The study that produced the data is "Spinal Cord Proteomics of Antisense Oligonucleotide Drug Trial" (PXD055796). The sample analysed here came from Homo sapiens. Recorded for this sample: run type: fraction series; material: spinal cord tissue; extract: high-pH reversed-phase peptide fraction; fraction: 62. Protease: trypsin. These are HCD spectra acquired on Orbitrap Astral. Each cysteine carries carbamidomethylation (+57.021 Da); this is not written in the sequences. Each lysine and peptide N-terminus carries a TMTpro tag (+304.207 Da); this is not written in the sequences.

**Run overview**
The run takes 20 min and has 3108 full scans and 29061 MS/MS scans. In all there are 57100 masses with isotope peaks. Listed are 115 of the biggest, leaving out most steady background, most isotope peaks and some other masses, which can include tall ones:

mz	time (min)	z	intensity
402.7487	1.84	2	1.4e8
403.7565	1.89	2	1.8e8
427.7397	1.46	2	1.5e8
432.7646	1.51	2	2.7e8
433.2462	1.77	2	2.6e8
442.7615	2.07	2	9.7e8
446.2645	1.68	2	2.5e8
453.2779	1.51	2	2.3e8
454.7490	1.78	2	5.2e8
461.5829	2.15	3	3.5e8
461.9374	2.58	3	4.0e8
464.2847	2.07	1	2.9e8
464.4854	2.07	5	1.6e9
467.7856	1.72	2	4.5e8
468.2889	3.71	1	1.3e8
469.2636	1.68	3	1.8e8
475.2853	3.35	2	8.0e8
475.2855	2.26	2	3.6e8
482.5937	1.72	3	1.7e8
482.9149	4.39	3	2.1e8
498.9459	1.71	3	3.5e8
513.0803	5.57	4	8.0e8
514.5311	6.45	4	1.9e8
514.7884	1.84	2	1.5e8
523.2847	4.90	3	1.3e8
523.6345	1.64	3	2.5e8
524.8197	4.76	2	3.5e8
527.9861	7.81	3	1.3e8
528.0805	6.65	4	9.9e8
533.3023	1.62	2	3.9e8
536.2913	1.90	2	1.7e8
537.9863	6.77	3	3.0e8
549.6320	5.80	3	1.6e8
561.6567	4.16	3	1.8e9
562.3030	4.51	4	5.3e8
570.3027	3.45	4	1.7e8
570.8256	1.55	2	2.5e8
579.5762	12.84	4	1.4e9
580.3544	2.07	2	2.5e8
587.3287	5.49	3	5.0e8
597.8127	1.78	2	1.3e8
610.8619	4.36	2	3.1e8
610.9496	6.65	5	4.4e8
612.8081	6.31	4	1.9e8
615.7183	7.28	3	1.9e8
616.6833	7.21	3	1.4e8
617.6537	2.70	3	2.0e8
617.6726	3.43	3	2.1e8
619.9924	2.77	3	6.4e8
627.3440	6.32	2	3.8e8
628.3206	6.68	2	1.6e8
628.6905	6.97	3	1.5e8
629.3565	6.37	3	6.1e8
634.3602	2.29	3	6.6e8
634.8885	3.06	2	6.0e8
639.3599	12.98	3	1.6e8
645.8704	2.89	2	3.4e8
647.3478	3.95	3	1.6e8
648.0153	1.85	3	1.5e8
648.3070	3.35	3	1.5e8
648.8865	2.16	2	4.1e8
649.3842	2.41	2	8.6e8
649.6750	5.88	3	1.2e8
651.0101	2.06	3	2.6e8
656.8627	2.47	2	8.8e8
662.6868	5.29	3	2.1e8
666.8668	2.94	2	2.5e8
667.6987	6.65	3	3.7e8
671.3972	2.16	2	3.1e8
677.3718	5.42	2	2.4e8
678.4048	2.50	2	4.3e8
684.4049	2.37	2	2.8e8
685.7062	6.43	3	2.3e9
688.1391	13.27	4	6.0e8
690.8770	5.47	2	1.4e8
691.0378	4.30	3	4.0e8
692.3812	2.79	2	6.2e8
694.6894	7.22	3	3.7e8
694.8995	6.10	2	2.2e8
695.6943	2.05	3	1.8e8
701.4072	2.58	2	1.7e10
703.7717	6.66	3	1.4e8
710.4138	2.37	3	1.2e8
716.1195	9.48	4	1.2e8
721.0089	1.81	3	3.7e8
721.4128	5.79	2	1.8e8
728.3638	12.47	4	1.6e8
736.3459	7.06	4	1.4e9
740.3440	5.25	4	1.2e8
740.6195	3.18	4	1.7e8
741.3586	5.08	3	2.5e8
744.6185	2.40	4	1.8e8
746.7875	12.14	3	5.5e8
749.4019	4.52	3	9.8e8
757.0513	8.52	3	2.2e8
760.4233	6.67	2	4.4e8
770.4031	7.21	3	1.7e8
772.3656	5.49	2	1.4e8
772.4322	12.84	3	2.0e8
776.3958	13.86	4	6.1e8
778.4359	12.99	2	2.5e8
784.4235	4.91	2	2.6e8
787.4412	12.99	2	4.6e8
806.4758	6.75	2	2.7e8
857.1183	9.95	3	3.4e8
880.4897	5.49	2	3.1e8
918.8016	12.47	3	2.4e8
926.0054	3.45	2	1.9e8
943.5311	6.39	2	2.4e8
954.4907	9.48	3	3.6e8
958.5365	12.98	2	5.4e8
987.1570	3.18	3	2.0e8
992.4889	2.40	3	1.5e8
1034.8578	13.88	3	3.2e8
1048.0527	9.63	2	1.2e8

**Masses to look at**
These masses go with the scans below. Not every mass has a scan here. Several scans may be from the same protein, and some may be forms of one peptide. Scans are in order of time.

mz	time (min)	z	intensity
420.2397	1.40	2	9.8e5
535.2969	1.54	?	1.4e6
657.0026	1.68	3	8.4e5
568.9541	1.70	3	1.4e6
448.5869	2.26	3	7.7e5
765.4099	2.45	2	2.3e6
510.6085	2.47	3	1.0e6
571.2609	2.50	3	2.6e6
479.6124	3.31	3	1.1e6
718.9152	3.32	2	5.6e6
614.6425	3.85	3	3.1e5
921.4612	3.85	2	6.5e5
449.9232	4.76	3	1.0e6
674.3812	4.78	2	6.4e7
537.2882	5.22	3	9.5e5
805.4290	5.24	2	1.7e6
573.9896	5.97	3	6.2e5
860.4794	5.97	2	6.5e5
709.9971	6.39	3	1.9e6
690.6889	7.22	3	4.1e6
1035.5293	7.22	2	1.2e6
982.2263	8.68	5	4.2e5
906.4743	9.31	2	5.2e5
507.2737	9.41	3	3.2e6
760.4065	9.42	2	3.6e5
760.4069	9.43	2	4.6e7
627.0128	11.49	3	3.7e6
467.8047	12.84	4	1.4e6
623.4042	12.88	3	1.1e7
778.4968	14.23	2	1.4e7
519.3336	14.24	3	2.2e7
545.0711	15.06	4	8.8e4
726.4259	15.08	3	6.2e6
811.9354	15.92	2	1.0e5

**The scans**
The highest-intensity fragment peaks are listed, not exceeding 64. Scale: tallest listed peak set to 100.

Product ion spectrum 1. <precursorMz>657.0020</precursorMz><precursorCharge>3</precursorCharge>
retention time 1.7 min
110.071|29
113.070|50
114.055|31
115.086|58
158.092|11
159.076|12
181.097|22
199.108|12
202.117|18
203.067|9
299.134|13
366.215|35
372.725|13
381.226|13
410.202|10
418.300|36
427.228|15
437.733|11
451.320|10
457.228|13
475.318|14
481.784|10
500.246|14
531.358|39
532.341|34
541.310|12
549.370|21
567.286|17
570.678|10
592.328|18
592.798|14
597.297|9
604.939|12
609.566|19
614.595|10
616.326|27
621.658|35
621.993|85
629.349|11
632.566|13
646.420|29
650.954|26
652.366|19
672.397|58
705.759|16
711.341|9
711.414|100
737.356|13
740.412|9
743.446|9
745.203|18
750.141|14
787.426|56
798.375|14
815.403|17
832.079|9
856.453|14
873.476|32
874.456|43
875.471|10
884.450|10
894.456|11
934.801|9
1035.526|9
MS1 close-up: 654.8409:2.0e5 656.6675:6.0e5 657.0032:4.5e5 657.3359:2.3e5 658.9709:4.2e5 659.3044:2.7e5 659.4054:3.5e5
Top candidate: unassigned

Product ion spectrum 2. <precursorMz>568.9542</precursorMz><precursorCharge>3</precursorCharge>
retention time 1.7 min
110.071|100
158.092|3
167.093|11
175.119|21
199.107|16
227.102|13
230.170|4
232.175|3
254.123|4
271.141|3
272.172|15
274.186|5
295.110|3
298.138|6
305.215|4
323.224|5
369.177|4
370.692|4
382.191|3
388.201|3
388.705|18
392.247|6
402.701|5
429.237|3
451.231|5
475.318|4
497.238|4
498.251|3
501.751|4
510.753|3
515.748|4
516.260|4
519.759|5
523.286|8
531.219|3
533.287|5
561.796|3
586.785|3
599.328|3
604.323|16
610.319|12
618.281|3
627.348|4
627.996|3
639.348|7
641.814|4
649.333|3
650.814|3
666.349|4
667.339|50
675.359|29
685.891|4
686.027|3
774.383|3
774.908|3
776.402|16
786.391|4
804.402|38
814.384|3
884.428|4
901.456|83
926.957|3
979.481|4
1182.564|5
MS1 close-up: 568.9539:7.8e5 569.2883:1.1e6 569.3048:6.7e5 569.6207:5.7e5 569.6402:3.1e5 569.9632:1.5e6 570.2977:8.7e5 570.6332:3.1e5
Top candidate: SMSGHPEAAQMVR, probability 99%
Fragment ions: y1 +R = 175.119; y2 +V = 274.186; y4 +QM = 533.287; y5 +A = 604.323; y6 +A = 675.359; y9 2+ +HPE = 519.759; y11 +SG = 1182.564; b1 +S = 392.247; b2 +M = 523.286; b3 +S = 610.319; b4 +G = 667.339; b5 +H = 804.402; b5 2+ = 402.701; b6 +P = 901.456; b6 2+ = 451.231; b7 2+ +E = 515.748; b9 2+ +AA = 586.785; b10 2+ +Q = 650.814; y1-NH3 = 158.092; y3-NH3 = 388.201; y4-NH3 = 516.260; y8-NH3 = 884.428; y9-H2O 2+ = 510.753; b4-H2O = 649.333; b5-H2O = 786.391; b10-H2O 2+ = 641.814; a4 = 639.348; a5 = 776.402; internal-PE-CO = 199.107; internal-PE = 227.102; internal-AAQ = 271.141; internal-PEA = 298.138; internal-PEAA = 369.177; internal-PEAAQ = 497.238; imm(H) = 110.071; tag ion = 305.215

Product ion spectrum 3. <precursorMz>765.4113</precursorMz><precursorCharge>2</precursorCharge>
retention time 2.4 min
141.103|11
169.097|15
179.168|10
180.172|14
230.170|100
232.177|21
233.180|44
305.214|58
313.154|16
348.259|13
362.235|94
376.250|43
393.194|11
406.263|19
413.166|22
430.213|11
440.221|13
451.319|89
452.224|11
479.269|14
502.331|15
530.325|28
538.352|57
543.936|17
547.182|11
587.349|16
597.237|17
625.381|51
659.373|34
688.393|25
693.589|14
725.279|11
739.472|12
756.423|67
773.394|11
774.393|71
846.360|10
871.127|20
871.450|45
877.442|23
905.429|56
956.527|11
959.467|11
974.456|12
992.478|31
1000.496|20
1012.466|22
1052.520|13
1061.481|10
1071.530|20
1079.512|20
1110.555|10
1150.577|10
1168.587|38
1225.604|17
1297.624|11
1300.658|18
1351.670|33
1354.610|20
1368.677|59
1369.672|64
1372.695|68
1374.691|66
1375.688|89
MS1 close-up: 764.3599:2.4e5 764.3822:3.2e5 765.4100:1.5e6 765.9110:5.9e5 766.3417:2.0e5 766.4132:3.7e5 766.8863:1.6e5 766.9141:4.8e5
Top candidate: GPAEDMSSK, probability 99%
Fragment ions: y1 +K = 451.319; y2 +S = 538.352; y3 +S = 625.381; y4 +M = 756.423; y5 +D = 871.450; y6 +E = 1000.496; y7 +A = 1071.530; y8 +P = 1168.587; b1 +G = 362.235; b3 +PA = 530.325; b4 +E = 659.373; b5 +D = 774.393; b6 +M = 905.429; b7 +S = 992.478; b8 +S = 1079.512; y8-H2O = 1150.577; b7-H2O = 974.456; b8-H2O = 1061.481; a3 = 502.331; a6 = 877.442; internal-PA-CO = 141.103; internal-PA = 169.097; internal-PAED = 413.166; tag ion = 305.214

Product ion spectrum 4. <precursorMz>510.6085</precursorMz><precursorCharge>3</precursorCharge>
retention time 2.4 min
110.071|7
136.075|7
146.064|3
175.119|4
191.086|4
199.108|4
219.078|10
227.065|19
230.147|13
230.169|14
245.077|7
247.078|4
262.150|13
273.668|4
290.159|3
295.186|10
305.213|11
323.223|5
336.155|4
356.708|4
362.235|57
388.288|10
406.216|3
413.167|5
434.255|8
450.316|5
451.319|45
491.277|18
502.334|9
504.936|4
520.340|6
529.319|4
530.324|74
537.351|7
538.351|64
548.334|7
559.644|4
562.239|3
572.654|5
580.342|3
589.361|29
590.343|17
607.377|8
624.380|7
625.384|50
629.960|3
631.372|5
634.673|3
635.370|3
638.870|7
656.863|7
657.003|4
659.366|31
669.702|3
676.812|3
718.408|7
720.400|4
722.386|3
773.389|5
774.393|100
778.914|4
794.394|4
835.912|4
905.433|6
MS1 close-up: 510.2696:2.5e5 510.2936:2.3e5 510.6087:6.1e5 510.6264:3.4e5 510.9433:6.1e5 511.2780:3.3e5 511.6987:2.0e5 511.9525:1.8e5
Same neutral mass as scan 3, at another charge and at about the same time. Recurring here: that scan's b1, b3, b4, b5, b6, y1, y2 and y3.
Top candidate: GPAEDMSSK, probability 99%
Fragment ions: y1 +K = 451.319; y2 +S = 538.351; y3 +S = 625.384; b1 +G = 362.235; b3 +PA = 530.324; b4 +E = 659.366; b5 +D = 774.393; b6 +M = 905.433; y2-H2O = 520.340; y3-H2O = 607.377; a3 = 502.334; a4 = 631.372; prec-NH3 3+ = 504.936; internal-MS-CO = 191.086; internal-MS = 219.078; internal-ED-H2O = 227.065; internal-ED = 245.077; internal-PAED = 413.167; tag ion = 305.213

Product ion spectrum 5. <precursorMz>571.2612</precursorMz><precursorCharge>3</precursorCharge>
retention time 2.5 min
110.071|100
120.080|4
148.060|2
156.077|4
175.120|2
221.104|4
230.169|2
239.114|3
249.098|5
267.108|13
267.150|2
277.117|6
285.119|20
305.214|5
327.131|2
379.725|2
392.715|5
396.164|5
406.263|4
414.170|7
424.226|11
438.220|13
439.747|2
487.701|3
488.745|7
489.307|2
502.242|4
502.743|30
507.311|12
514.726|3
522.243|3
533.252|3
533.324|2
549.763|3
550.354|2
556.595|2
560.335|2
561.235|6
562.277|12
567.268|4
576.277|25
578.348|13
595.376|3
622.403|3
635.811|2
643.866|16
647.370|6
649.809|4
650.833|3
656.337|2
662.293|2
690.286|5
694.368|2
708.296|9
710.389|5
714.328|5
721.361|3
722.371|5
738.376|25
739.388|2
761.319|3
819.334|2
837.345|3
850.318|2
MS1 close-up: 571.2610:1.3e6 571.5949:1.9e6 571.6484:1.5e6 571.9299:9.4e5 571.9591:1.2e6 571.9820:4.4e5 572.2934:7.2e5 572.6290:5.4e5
Top candidate: TTACHEFFEHE, probability 99%
Fragment ions: y1 +E = 148.060; y2 +H = 285.119; y3 +E = 414.170; y4 +F = 561.235; y5 +F = 708.296; y6 +E = 837.345; y7 2+ +H = 487.701; b1 +T = 406.263; b2 +T = 507.311; b3 +A = 578.348; b4 +C = 738.376; b5 2+ +H = 438.220; b6 2+ +E = 502.743; b7 2+ +F = 576.277; b8 2+ +F = 649.809; b9 2+ +E = 714.328; y2-H2O = 267.108; y5-H2O = 690.286; y6-H2O = 819.334; b2-H2O = 489.307; b3-H2O = 560.335; b7-H2O 2+ = 567.268; a3 = 550.354; internal-EF = 277.117; imm(H) = 110.071; imm(F) = 120.080; tag ion = 305.214

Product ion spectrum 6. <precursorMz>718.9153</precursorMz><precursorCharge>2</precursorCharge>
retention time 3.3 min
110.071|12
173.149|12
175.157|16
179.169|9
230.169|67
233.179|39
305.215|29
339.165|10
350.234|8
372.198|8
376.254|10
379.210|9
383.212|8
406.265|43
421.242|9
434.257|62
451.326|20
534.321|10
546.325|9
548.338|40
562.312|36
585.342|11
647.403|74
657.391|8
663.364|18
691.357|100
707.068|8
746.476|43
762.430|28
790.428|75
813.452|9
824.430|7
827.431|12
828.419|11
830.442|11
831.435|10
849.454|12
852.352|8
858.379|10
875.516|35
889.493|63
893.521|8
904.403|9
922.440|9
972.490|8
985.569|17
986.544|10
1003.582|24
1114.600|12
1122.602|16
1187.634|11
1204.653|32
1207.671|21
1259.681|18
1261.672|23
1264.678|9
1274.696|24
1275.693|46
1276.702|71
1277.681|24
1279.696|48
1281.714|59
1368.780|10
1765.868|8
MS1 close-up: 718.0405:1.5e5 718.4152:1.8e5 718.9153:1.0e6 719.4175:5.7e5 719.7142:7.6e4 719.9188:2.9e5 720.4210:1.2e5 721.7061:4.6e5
Top candidate: EQEVVD(-18.01)K, probability 90%
Fragment ions: y1 +K = 451.326; y2 +D(-18.01) = 548.338; y3 +V = 647.403; y4 +V = 746.476; y5 +E = 875.516; y6 +Q = 1003.582; b1 +E = 434.257; b2 +Q = 562.312; b3 +E = 691.357; b4 +V = 790.428; b5 +V = 889.493; y6-H2O = 985.569; y6-NH3 = 986.544; a1 = 406.265; a2 = 534.321; a3 = 663.364; a4 = 762.430; tag ion = 305.215

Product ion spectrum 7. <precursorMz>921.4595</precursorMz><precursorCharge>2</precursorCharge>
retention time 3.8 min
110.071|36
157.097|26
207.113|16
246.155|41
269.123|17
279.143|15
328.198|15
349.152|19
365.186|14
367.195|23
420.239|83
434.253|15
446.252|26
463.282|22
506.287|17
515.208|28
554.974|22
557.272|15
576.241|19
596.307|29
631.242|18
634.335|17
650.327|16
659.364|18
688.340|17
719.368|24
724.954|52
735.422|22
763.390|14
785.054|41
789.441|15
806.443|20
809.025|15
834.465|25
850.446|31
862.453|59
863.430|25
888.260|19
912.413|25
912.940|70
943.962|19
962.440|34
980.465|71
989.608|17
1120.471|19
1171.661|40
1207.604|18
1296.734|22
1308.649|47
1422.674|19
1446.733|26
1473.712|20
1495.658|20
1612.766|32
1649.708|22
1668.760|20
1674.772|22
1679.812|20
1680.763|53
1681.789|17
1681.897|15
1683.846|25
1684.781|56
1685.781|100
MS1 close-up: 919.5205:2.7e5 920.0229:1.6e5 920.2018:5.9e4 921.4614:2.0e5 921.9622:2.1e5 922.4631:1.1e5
Top candidate: DNTQVPSYCLNAR, probability 99%
Fragment ions: y2 +AR = 246.155; y8 = 980.465; y10 +QV = 1207.604; y11 +T = 1308.649; y12 +N = 1422.674; b1 +D = 420.239; b4 +NTQ = 763.390; b5 +V = 862.453; y8-H2O = 962.440; a2 = 506.287; a5 = 834.465; prec-NH3 2+ = 912.940

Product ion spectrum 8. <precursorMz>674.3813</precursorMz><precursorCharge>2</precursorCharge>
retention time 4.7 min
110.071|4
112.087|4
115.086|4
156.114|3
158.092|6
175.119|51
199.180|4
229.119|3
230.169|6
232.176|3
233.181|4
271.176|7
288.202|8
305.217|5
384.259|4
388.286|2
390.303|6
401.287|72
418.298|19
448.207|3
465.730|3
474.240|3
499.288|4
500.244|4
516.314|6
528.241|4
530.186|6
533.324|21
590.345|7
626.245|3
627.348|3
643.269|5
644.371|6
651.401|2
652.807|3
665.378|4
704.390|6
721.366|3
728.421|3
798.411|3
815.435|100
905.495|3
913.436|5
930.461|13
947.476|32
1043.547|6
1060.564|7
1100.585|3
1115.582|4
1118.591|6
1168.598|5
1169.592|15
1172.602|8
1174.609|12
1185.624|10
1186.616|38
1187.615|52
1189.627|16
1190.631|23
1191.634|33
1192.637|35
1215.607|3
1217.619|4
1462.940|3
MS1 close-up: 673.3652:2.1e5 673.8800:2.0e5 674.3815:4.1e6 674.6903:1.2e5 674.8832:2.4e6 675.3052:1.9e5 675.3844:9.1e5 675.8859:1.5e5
Top candidate: LDGNQDLIR, probability 99%
Fragment ions: y1 +R = 175.119; y2 +I = 288.202; y3 +L = 401.287; y4 +D = 516.314; y5 +Q = 644.371; y7 +GN = 815.435; y8 +D = 930.461; y8 2+ = 465.730; b1 +L = 418.298; b2 +D = 533.324; b3 +G = 590.345; b4 +N = 704.390; b6 +QD = 947.476; b7 +L = 1060.564; y1-NH3 = 158.092; y2-NH3 = 271.176; y3-NH3 = 384.259; y4-NH3 = 499.288; y5-NH3 = 627.348; y7-NH3 = 798.411; y8-NH3 = 913.436; a1 = 390.303; prec-H2O 2+ = 665.378; internal-DL = 229.119; imm(R-NH3) = 112.087

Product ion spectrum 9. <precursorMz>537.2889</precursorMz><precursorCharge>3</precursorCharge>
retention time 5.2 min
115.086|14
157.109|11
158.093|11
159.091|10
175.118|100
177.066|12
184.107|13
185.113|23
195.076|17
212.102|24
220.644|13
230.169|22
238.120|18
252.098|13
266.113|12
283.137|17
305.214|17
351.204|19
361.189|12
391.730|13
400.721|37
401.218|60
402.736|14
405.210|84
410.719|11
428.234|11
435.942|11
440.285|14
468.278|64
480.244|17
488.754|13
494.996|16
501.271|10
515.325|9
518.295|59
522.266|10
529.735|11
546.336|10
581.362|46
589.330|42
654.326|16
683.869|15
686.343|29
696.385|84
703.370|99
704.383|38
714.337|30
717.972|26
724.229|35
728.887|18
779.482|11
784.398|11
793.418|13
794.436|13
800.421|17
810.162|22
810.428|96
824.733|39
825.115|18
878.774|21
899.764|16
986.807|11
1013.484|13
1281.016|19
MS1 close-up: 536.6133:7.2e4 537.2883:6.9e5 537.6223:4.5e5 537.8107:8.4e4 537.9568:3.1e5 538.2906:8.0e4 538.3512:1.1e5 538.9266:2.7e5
Top candidate: YLDNPNALTER, probability 99%
Fragment ions: y1 +R = 175.118; y3 +TE = 405.210; y4 +L = 518.295; y5 +A = 589.330; y6 +N = 703.370; y7 +P = 800.421; y7 2+ = 400.721; b1 +Y = 468.278; b2 +L = 581.362; b3 +D = 696.385; b4 +N = 810.428; y1-H2O = 157.109; y1-NH3 = 158.093; y4-NH3 = 501.271; y6-NH3 = 686.343; b4-NH3 = 793.418; a1 = 440.285; internal-NP-CO = 184.107; internal-NP = 212.102; internal-PNA = 283.137; tag ion = 305.214

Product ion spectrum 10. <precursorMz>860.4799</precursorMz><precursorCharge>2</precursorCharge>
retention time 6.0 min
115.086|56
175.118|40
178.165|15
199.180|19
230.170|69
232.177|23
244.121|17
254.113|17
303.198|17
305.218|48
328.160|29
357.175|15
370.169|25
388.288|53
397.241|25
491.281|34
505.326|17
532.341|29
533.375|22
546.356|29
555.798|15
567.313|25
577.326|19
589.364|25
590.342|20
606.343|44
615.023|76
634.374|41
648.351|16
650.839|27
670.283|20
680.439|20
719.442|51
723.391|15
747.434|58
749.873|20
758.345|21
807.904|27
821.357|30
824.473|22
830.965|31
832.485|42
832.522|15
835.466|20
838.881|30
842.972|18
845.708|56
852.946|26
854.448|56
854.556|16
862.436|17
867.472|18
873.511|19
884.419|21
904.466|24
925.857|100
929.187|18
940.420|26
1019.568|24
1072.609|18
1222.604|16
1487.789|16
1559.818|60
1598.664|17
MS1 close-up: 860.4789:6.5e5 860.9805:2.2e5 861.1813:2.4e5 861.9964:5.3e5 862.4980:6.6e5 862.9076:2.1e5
Top candidate: EVDQQLLSVQTR, probability 90%
Fragment ions: y1 +R = 175.118; y9 = 1072.609; b3 +EVD = 648.351; b5 +QQ = 904.466; a2 = 505.326

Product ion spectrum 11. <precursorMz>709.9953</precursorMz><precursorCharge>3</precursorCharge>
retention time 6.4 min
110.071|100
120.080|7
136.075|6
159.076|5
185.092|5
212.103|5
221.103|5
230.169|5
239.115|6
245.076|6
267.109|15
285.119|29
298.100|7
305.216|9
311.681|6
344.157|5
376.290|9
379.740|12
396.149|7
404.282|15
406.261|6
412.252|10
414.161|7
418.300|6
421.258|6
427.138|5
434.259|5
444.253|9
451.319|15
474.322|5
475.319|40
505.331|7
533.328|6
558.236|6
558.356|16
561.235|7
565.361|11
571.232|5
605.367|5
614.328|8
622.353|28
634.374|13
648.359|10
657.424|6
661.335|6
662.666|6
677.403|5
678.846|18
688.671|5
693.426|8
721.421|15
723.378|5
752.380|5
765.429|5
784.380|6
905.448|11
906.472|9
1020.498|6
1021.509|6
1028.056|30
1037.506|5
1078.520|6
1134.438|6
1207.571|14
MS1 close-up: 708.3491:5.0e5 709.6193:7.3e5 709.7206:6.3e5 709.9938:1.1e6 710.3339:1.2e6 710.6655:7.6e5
Compared with scan 5, this peptide measures about 416.20 Da heavier. Shared peaks include scan 5's y2, y3 and y4. Moved by the same mass, divided by the ion's charge: scan 5's b7 2+ to 784.380 (b11 2+ here).
Top candidate: VAM(+15.99)VTTACHEFFEHE, probability 99%
Fragment ions: y2 +HE = 285.119; y3 +E = 414.161; y4 +F = 561.235; y8 = 1134.438; b1 +V = 404.282; b2 +A = 475.319; b3 +M(+15.99) = 622.353; b4 +V = 721.421; b11 2+ = 784.380; y2-H2O = 267.109; y3-H2O = 396.149; b3-CH4SO = 558.356; b4-CH4SO = 657.424; a1 = 376.290; a4 = 693.426; internal-CHE = 427.138; imm(H) = 110.071; imm(F) = 120.080; tag ion = 305.216

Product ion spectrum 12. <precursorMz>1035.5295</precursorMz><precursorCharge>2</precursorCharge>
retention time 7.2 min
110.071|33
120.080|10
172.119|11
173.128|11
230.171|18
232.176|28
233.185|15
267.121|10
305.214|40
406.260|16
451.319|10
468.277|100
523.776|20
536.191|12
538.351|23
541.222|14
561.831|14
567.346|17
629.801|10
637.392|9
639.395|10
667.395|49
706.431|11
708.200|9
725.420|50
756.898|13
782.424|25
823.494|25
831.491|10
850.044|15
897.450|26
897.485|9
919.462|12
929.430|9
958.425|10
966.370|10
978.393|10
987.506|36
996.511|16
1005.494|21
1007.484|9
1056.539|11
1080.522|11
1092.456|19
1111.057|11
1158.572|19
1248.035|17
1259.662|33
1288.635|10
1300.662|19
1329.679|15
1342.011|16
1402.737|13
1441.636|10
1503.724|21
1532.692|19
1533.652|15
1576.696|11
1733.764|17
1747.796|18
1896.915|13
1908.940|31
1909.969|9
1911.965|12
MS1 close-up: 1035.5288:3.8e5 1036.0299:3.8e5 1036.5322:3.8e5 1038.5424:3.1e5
Top candidate: YVTGFDSVDDESK, probability 99%
Fragment ions: y1 +K = 451.319; y2 +S = 538.351; y3 +E = 667.395; y4 +D = 782.424; y5 +D = 897.450; y6 +V = 996.511; y11 = 1503.724; b1 +Y = 468.277; b2 +V = 567.346; b4 +TG = 725.420; b6 +FD = 987.506; b9 +SVD = 1288.635; b11 +DE = 1532.692; b7-H2O = 1056.539; imm(F) = 120.080; tag ion = 305.214

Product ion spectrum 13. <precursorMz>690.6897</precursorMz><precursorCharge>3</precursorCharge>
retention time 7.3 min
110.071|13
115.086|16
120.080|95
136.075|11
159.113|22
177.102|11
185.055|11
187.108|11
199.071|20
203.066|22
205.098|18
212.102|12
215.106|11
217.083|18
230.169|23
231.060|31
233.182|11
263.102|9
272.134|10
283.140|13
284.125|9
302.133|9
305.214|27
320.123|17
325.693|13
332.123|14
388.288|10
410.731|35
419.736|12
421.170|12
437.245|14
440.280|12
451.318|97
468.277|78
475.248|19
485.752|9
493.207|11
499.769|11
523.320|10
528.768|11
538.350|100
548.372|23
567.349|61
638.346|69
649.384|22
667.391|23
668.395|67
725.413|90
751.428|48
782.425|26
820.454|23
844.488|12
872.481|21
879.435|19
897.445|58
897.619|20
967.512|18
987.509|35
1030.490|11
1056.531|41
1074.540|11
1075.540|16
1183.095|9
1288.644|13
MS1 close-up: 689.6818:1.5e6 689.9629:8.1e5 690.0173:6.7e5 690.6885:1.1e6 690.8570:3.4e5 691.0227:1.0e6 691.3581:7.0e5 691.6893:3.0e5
The same neutral mass as scan 12, in a different charge state and at about the same time. Shared peaks include that scan's b4, b6, b9, y1, y2, y3, y4 and y5.
Top candidate: YVTGFDSVDDESK, probability 99%
Fragment ions: y1 +K = 451.318; y2 +S = 538.350; y3 +E = 667.391; y4 +D = 782.425; y5 +D = 897.445; b1 +Y = 468.277; b2 +V = 567.349; b3 +T = 668.395; b4 +G = 725.413; b5 +F = 872.481; b6 +D = 987.509; b7 +S = 1074.540; b9 +VD = 1288.644; y3-H2O = 649.384; y5-H2O = 879.435; b7-H2O = 1056.531; a1 = 440.280; a5 = 844.488; internal-SV-CO = 159.113; internal-GF-CO = 177.102; internal-DS-H2O = 185.055; internal-SV = 187.108; internal-ES-H2O = 199.071; internal-DS = 203.066; internal-GF = 205.098; internal-ES = 217.083; internal-DD = 231.060; internal-FD = 263.102; internal-DSV-H2O = 284.125; internal-DSV = 302.133; internal-GFD = 320.123; internal-TGFD = 421.170; imm(F) = 120.080; imm(Y) = 136.075; tag ion = 305.214

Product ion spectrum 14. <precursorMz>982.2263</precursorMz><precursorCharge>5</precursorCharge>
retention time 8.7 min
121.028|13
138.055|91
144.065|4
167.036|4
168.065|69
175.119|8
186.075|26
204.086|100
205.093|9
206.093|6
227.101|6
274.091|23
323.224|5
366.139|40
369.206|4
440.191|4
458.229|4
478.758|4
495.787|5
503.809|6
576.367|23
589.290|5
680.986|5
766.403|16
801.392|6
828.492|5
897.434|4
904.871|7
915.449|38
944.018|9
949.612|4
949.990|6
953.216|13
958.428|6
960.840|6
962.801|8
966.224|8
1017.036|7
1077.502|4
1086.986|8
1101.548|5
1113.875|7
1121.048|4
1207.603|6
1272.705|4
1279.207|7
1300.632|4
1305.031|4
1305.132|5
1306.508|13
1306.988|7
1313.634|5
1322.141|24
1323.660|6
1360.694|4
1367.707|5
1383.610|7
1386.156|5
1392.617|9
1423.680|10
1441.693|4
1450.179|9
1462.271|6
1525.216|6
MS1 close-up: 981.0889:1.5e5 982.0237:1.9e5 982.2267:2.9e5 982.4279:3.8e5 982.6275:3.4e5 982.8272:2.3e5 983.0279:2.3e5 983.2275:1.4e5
Top candidate: GLTFQQNASSMCVPDQDTAIR with an N-glycan of about 2264 Da, composition not settled, probability 90%
Fragment ions: y1 +R = 175.119; y8 = 915.449; y8 2+ = 458.229; y12 = 1392.617; b3 +GLT = 576.367; y8-H2O = 897.434; ox HexNAc fragment = 138.055; ox HexNAc fragment = 144.065; ox HexNAc-2H2O = 168.065; ox HexNAc-H2O = 186.075; ox HexNAc = 204.086; ox HexHexNAc = 366.139; Y0 2+ = 1322.141; Y1 2+ = 1423.680; Y2 2+ = 1525.216

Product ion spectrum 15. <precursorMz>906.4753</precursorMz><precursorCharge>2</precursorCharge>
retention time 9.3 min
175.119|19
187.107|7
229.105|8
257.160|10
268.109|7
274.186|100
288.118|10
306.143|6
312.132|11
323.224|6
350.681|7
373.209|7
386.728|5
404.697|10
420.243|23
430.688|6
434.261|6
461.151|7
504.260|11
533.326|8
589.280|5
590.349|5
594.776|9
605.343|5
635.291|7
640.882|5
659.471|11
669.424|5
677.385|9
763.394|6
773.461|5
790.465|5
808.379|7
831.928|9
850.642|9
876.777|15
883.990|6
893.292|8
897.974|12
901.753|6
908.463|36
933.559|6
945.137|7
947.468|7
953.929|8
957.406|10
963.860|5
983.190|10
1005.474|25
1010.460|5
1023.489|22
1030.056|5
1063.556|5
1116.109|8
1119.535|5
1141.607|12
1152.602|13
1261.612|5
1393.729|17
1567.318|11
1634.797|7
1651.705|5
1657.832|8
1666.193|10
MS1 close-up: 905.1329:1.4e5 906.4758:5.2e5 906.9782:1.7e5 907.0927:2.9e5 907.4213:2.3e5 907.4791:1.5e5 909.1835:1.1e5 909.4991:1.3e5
Top candidate: DLGSLN(+0.98)GTFVNDVR, probability 55%; alternatively DLGSLNGTFVN(+0.98)DVR, probability 30%
Fragment ions, taking the likeliest candidate: y1 +R = 175.119; y2 +V = 274.186; b1 +D = 420.243; b2 +L = 533.326; b3 +G = 590.349; b4 +S = 677.385; b5 +L = 790.465; b8 +N(+0.98)GT = 1063.556; y2-NH3 = 257.160; y9-NH3 = 1005.474; y12-H2O = 1261.612; prec-NH3 2+ = 897.974; internal-GTF = 306.143

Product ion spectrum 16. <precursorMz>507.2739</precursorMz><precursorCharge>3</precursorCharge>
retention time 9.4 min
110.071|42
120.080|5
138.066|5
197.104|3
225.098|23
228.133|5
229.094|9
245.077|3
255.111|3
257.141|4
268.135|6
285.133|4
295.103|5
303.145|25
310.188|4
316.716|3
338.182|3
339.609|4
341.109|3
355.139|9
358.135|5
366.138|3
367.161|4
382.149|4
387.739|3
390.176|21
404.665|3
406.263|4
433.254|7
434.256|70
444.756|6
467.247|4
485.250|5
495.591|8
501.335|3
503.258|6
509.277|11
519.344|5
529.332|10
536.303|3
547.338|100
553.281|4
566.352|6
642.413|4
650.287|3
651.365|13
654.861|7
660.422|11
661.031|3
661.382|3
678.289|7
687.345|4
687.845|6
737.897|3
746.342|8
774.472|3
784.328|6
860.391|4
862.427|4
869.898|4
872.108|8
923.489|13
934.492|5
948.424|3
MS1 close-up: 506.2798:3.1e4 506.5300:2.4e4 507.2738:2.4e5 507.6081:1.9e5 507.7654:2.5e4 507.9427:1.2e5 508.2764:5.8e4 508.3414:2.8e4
Top candidate: ELINNELSHF, probability 99%
Fragment ions: y2 +HF = 303.145; y3 +S = 390.176; y4 +L = 503.258; y6 +NE = 746.342; y7 +N = 860.391; b1 +E = 434.256; b2 +L = 547.338; b3 +I = 660.422; b4 +N = 774.472; y2-H2O = 285.133; y4-H2O = 485.250; b2-H2O = 529.332; b3-H2O = 642.413; a1 = 406.263; a2 = 519.344; internal-SH-CO = 197.104; internal-SH = 225.098; internal-IN = 228.133; internal-NN = 229.094; internal-LSH = 338.182; internal-NNE = 358.135; imm(H) = 110.071; imm(F) = 120.080

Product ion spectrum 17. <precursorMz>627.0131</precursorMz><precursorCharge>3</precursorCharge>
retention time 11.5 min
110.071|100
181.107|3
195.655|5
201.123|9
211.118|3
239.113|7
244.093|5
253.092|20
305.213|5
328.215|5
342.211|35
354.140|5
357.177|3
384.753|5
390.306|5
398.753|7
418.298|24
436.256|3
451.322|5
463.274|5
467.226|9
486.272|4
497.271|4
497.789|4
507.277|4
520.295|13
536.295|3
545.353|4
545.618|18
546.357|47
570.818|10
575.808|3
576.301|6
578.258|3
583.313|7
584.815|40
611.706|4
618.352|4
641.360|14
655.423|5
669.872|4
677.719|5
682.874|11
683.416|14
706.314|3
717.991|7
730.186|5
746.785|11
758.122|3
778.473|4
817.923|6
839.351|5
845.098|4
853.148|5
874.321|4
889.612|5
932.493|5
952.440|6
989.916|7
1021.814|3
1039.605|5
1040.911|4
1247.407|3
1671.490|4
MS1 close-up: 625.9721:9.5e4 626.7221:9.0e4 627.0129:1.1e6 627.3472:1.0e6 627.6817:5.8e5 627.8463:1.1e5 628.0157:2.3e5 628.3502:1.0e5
Top candidate: LQHLENELTHDII, probability 99%
Fragment ions: y4 = 497.271; b1 +L = 418.298; b2 +Q = 546.357; b3 +H = 683.416; b3 2+ = 342.211; b4 2+ +L = 398.753; b5 2+ +E = 463.274; b6 2+ +N = 520.295; b7 2+ +E = 584.815; b8 2+ +L = 641.360; b11 2+ +THD = 817.923; b7-H2O 2+ = 575.808; b7-NH3 2+ = 576.301; b9-H2O 2+ = 682.874; a1 = 390.306; a3 = 655.423; internal-TH-CO = 211.118; internal-TH = 239.113; internal-EN = 244.093; internal-HD = 253.092; internal-THD = 354.140; internal-LEN = 357.177; internal-LTHD = 467.226; imm(H) = 110.071; tag ion = 305.213

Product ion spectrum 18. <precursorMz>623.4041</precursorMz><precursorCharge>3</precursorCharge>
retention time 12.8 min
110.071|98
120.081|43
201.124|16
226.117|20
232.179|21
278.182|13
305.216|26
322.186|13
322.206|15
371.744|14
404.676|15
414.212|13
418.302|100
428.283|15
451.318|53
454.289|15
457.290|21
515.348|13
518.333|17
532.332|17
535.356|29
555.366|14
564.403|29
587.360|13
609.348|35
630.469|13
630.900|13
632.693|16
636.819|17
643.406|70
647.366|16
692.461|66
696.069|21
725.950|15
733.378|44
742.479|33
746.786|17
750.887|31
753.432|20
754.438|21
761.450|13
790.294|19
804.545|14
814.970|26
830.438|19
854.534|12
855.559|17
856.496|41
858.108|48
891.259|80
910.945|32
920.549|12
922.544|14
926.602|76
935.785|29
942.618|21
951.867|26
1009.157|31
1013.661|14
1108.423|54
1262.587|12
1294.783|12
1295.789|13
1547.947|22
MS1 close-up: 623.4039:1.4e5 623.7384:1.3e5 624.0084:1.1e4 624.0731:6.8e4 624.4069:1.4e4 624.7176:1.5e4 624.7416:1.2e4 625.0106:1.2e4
Top candidate: LPQVLAHLGALK, probability 99%
Fragment ions: y1 +K = 451.318; y2 +L = 564.403; y4 +GA = 692.461; y6 +HL = 942.618; y7 +A = 1013.661; y11 2+ = 725.950; b1 +L = 418.302; b2 +P = 515.348; b3 +Q = 643.406; b4 +V = 742.479; b5 +L = 855.559; b6 +A = 926.602; b7 2+ +H = 532.332; internal-LAH = 322.186; imm(H) = 110.071; tag ion = 305.216

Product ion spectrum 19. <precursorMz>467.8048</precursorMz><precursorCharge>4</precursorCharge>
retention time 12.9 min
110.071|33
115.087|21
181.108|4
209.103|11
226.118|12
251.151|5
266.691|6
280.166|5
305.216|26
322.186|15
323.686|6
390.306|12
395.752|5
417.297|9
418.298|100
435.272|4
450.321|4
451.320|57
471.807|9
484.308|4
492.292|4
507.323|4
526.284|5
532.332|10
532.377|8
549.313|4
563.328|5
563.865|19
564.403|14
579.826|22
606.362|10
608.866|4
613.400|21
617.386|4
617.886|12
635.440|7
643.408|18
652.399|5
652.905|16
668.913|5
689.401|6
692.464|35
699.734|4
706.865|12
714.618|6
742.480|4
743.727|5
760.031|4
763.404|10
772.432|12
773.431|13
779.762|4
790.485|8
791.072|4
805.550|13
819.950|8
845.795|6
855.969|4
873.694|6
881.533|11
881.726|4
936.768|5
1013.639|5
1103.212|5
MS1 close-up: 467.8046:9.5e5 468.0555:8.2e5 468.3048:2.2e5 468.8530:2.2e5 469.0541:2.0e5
Same neutral mass as scan 18, at another charge and at about the same time. Shared peaks include that scan's b1, b3, b4, b7 2+, y1, y2, y4 and y7.
Top candidate: LPQVLAHLGALK, probability 99%
Fragment ions: y1 +K = 451.320; y2 +L = 564.403; y3 +A = 635.440; y4 +G = 692.464; y5 +L = 805.550; y6 2+ +H = 471.807; y7 +A = 1013.639; y7 2+ = 507.323; y8 2+ +L = 563.865; y9 2+ +V = 613.400; y11 3+ +PQ = 484.308; b1 +L = 418.298; b3 +PQ = 643.408; b4 +V = 742.480; b7 2+ +LAH = 532.332; b9 2+ +LG = 617.386; b10 2+ +A = 652.905; y10-NH3 2+ = 668.913; b9-NH3 2+ = 608.866; a1 = 390.306; internal-AH-CO = 181.108; internal-AH = 209.103; internal-PQ = 226.118; internal-HL = 251.151; internal-LAH = 322.186; internal-LAHL = 435.272; imm(H) = 110.071; tag ion = 305.216

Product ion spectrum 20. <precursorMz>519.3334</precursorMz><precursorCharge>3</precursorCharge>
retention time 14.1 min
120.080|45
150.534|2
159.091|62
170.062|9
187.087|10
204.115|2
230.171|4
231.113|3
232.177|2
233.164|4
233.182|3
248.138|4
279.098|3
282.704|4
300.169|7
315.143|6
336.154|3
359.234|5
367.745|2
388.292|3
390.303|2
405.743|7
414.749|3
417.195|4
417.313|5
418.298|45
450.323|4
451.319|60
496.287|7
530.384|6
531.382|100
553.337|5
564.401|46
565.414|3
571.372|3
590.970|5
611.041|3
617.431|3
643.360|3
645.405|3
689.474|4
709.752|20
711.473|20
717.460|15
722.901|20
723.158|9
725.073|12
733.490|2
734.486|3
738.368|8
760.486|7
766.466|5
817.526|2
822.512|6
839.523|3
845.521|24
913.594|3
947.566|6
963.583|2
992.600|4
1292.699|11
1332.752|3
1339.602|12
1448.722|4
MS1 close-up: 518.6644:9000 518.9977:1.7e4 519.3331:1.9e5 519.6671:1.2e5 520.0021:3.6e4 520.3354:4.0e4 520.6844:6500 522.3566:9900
Top candidate: IIWQFIK, probability 99%
Fragment ions: y1 +K = 451.319; y2 +I = 564.401; y2 2+ = 282.704; y3 +F = 711.473; y4 +Q = 839.523; b1 +I = 418.298; b2 +I = 531.382; b3 +W = 717.460; b4 +Q = 845.521; b5 +F = 992.600; y4-NH3 = 822.512; a1 = 390.303; a3 = 689.474; a4 = 817.526; internal-IW = 300.169; internal-WQ = 315.143; imm(F) = 120.080; imm(W) = 159.091

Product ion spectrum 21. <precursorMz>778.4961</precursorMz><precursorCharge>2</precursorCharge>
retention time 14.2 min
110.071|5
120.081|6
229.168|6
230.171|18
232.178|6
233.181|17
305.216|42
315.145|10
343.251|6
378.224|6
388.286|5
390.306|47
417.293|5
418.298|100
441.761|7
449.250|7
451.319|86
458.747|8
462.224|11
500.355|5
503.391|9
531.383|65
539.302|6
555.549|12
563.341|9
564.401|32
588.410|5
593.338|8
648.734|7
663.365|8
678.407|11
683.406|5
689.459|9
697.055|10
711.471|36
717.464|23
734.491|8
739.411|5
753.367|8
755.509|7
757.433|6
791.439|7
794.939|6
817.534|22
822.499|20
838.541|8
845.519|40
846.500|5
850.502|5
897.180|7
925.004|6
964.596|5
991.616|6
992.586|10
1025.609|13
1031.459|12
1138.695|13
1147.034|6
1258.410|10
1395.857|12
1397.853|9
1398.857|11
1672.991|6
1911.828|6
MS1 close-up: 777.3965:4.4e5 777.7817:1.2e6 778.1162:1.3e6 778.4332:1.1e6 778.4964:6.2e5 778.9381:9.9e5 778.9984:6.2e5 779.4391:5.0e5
The same neutral mass as scan 20, in a different charge state and at about the same time. Shared peaks include scan 20's b1, b2, b3, b4, b5, y1, y2 and y3.
Top candidate: IIWQFIK, probability 99%
Fragment ions: y1 +K = 451.319; y2 +I = 564.401; y3 +F = 711.471; y5 +WQ = 1025.609; y6 +I = 1138.695; b1 +I = 418.298; b2 +I = 531.383; b3 +W = 717.464; b4 +Q = 845.519; b5 +F = 992.586; y4-NH3 = 822.499; a1 = 390.306; a2 = 503.391; a5 = 964.596; internal-WQ = 315.145; imm(F) = 120.081; tag ion = 305.216

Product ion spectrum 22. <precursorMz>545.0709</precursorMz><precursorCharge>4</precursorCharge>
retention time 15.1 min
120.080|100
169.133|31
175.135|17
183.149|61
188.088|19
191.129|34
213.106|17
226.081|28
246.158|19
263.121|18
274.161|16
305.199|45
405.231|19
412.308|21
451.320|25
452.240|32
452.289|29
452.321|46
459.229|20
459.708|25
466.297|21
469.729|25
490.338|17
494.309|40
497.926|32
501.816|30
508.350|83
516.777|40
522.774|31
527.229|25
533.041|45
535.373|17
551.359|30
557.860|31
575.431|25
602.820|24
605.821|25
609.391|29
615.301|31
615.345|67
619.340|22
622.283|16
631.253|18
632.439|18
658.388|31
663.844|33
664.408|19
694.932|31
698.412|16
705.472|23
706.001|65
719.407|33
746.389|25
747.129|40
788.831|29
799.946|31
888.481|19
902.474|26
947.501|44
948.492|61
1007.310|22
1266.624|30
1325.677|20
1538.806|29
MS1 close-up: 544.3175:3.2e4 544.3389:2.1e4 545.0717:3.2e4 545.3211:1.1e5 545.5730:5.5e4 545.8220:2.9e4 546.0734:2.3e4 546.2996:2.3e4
Top candidate: FYAFNPLAGGLLTGK, probability 90%
Fragment ions: y1 +K = 451.320; y2 +G = 508.350; y3 +T = 609.391; y3 2+ = 305.199; b1 +F = 452.289; b2 +Y = 615.345; b5 +AFN = 947.501; y2-NH3 2+ = 246.158; y7-H2O 2+ = 466.297; y8-H2O 2+ = 501.816; y11-NH3 2+ = 664.408; b10-NH3 = 1325.677; a3 = 658.388; imm(F) = 120.080

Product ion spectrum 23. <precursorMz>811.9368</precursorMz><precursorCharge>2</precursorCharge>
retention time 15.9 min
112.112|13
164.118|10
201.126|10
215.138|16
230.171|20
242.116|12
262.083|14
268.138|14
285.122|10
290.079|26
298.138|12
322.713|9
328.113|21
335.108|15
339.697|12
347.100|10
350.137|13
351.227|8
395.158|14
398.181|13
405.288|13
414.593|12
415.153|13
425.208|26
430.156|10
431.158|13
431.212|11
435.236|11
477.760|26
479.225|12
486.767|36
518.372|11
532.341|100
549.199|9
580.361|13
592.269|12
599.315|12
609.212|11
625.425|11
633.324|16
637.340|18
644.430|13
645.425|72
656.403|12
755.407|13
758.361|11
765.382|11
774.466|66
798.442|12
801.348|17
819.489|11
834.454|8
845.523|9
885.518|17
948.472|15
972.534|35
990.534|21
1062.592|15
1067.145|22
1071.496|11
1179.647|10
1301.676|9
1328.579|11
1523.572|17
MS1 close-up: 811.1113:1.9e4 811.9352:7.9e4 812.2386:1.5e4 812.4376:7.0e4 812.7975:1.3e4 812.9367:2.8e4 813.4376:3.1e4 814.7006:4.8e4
Top candidate: NILEESLCELV, probability 30%
Fragment ions: y5 = 633.324; b2 +NI = 532.341; b3 +L = 645.425; b4 +E = 774.466; b6 +ES = 990.534; b6-H2O = 972.534

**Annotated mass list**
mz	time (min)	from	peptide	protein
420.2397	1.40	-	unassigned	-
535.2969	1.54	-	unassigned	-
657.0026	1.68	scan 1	unassigned	-
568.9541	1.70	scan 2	SMSGHPEAAQMVR	CKAP5
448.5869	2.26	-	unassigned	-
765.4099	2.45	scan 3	GPAEDMSSK	CKAP5
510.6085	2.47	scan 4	GPAEDMSSK	CKAP5
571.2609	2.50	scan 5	TTACHEFFEHE	S100B
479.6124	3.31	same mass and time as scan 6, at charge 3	EQEVVD(-18.01)K	S100B
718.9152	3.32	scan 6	EQEVVD(-18.01)K	S100B
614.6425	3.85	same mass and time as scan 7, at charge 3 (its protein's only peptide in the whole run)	DNTQVPSYCLNAR	TBC1D24 (rests on one peptide)
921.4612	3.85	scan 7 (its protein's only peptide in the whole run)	DNTQVPSYCLNAR	TBC1D24 (rests on one peptide)
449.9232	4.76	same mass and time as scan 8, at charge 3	LDGNQDLIR	IDH2
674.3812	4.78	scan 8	LDGNQDLIR	IDH2
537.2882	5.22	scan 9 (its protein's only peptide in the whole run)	YLDNPNALTER	KANK2 (rests on one peptide)
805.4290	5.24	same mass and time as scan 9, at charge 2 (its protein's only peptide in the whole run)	YLDNPNALTER	KANK2 (rests on one peptide)
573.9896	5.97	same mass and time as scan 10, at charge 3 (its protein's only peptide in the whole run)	EVDQQLLSVQTR	TUBB1 (rests on one peptide)
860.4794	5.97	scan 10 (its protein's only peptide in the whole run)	EVDQQLLSVQTR	TUBB1 (rests on one peptide)
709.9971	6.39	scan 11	VAM(+15.99)VTTACHEFFEHE	S100B
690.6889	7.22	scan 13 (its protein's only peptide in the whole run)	YVTGFDSVDDESK	AMPD3 (rests on one peptide)
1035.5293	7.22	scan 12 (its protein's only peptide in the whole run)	YVTGFDSVDDESK	AMPD3 (rests on one peptide)
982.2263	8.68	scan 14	GLTFQQNASSMCVPDQDTAIR with an N-glycan of about 2264 Da, composition not settled	IGHM (or a close relative)
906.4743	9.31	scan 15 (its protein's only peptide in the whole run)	DLGSLN(+0.98)GTFVNDVR (site uncertain)	CEP170 (rests on one peptide)
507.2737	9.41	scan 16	ELINNELSHF	S100B
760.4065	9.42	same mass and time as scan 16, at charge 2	ELINNELSHF	S100B
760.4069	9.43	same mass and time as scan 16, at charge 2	ELINNELSHF	S100B
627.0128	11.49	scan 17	LQHLENELTHDII	SERPINA1
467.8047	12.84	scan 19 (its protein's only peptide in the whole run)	LPQVLAHLGALK	QNG1 (rests on one peptide)
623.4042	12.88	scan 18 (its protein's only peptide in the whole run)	LPQVLAHLGALK	QNG1 (rests on one peptide)
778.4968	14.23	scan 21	IIWQFIK	IDH2
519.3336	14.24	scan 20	IIWQFIK	IDH2
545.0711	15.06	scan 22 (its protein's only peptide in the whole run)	FYAFNPLAGGLLTGK	AKR7A3 (rests on one peptide)
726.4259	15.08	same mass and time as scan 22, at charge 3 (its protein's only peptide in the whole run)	FYAFNPLAGGLLTGK	AKR7A3 (rests on one peptide)
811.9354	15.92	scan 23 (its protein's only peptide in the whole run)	NILEESLCELV (only a guess)	PRKDC, if the peptide is right (rests on one peptide)

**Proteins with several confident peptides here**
- Scans 2, 3 and 4: 2 peptides of Cytoskeleton-associated protein 5 (CKAP5, Q14008). These scans cover residues 1455-1463 and 1469-1481 of its 2032 residues.
- Scans 5, 6, 11 and 16: 4 peptides of Protein S100-B (S100B, P04271). These scans cover residues 35-44, 50-56 and 78-92 of its 92 residues.
- Scans 8, 20 and 21: 2 peptides of Isocitrate dehydrogenase [NADP], mitochondrial (IDH2, P48735). These scans cover residues 61-67 and 385-393 of its 452 residues.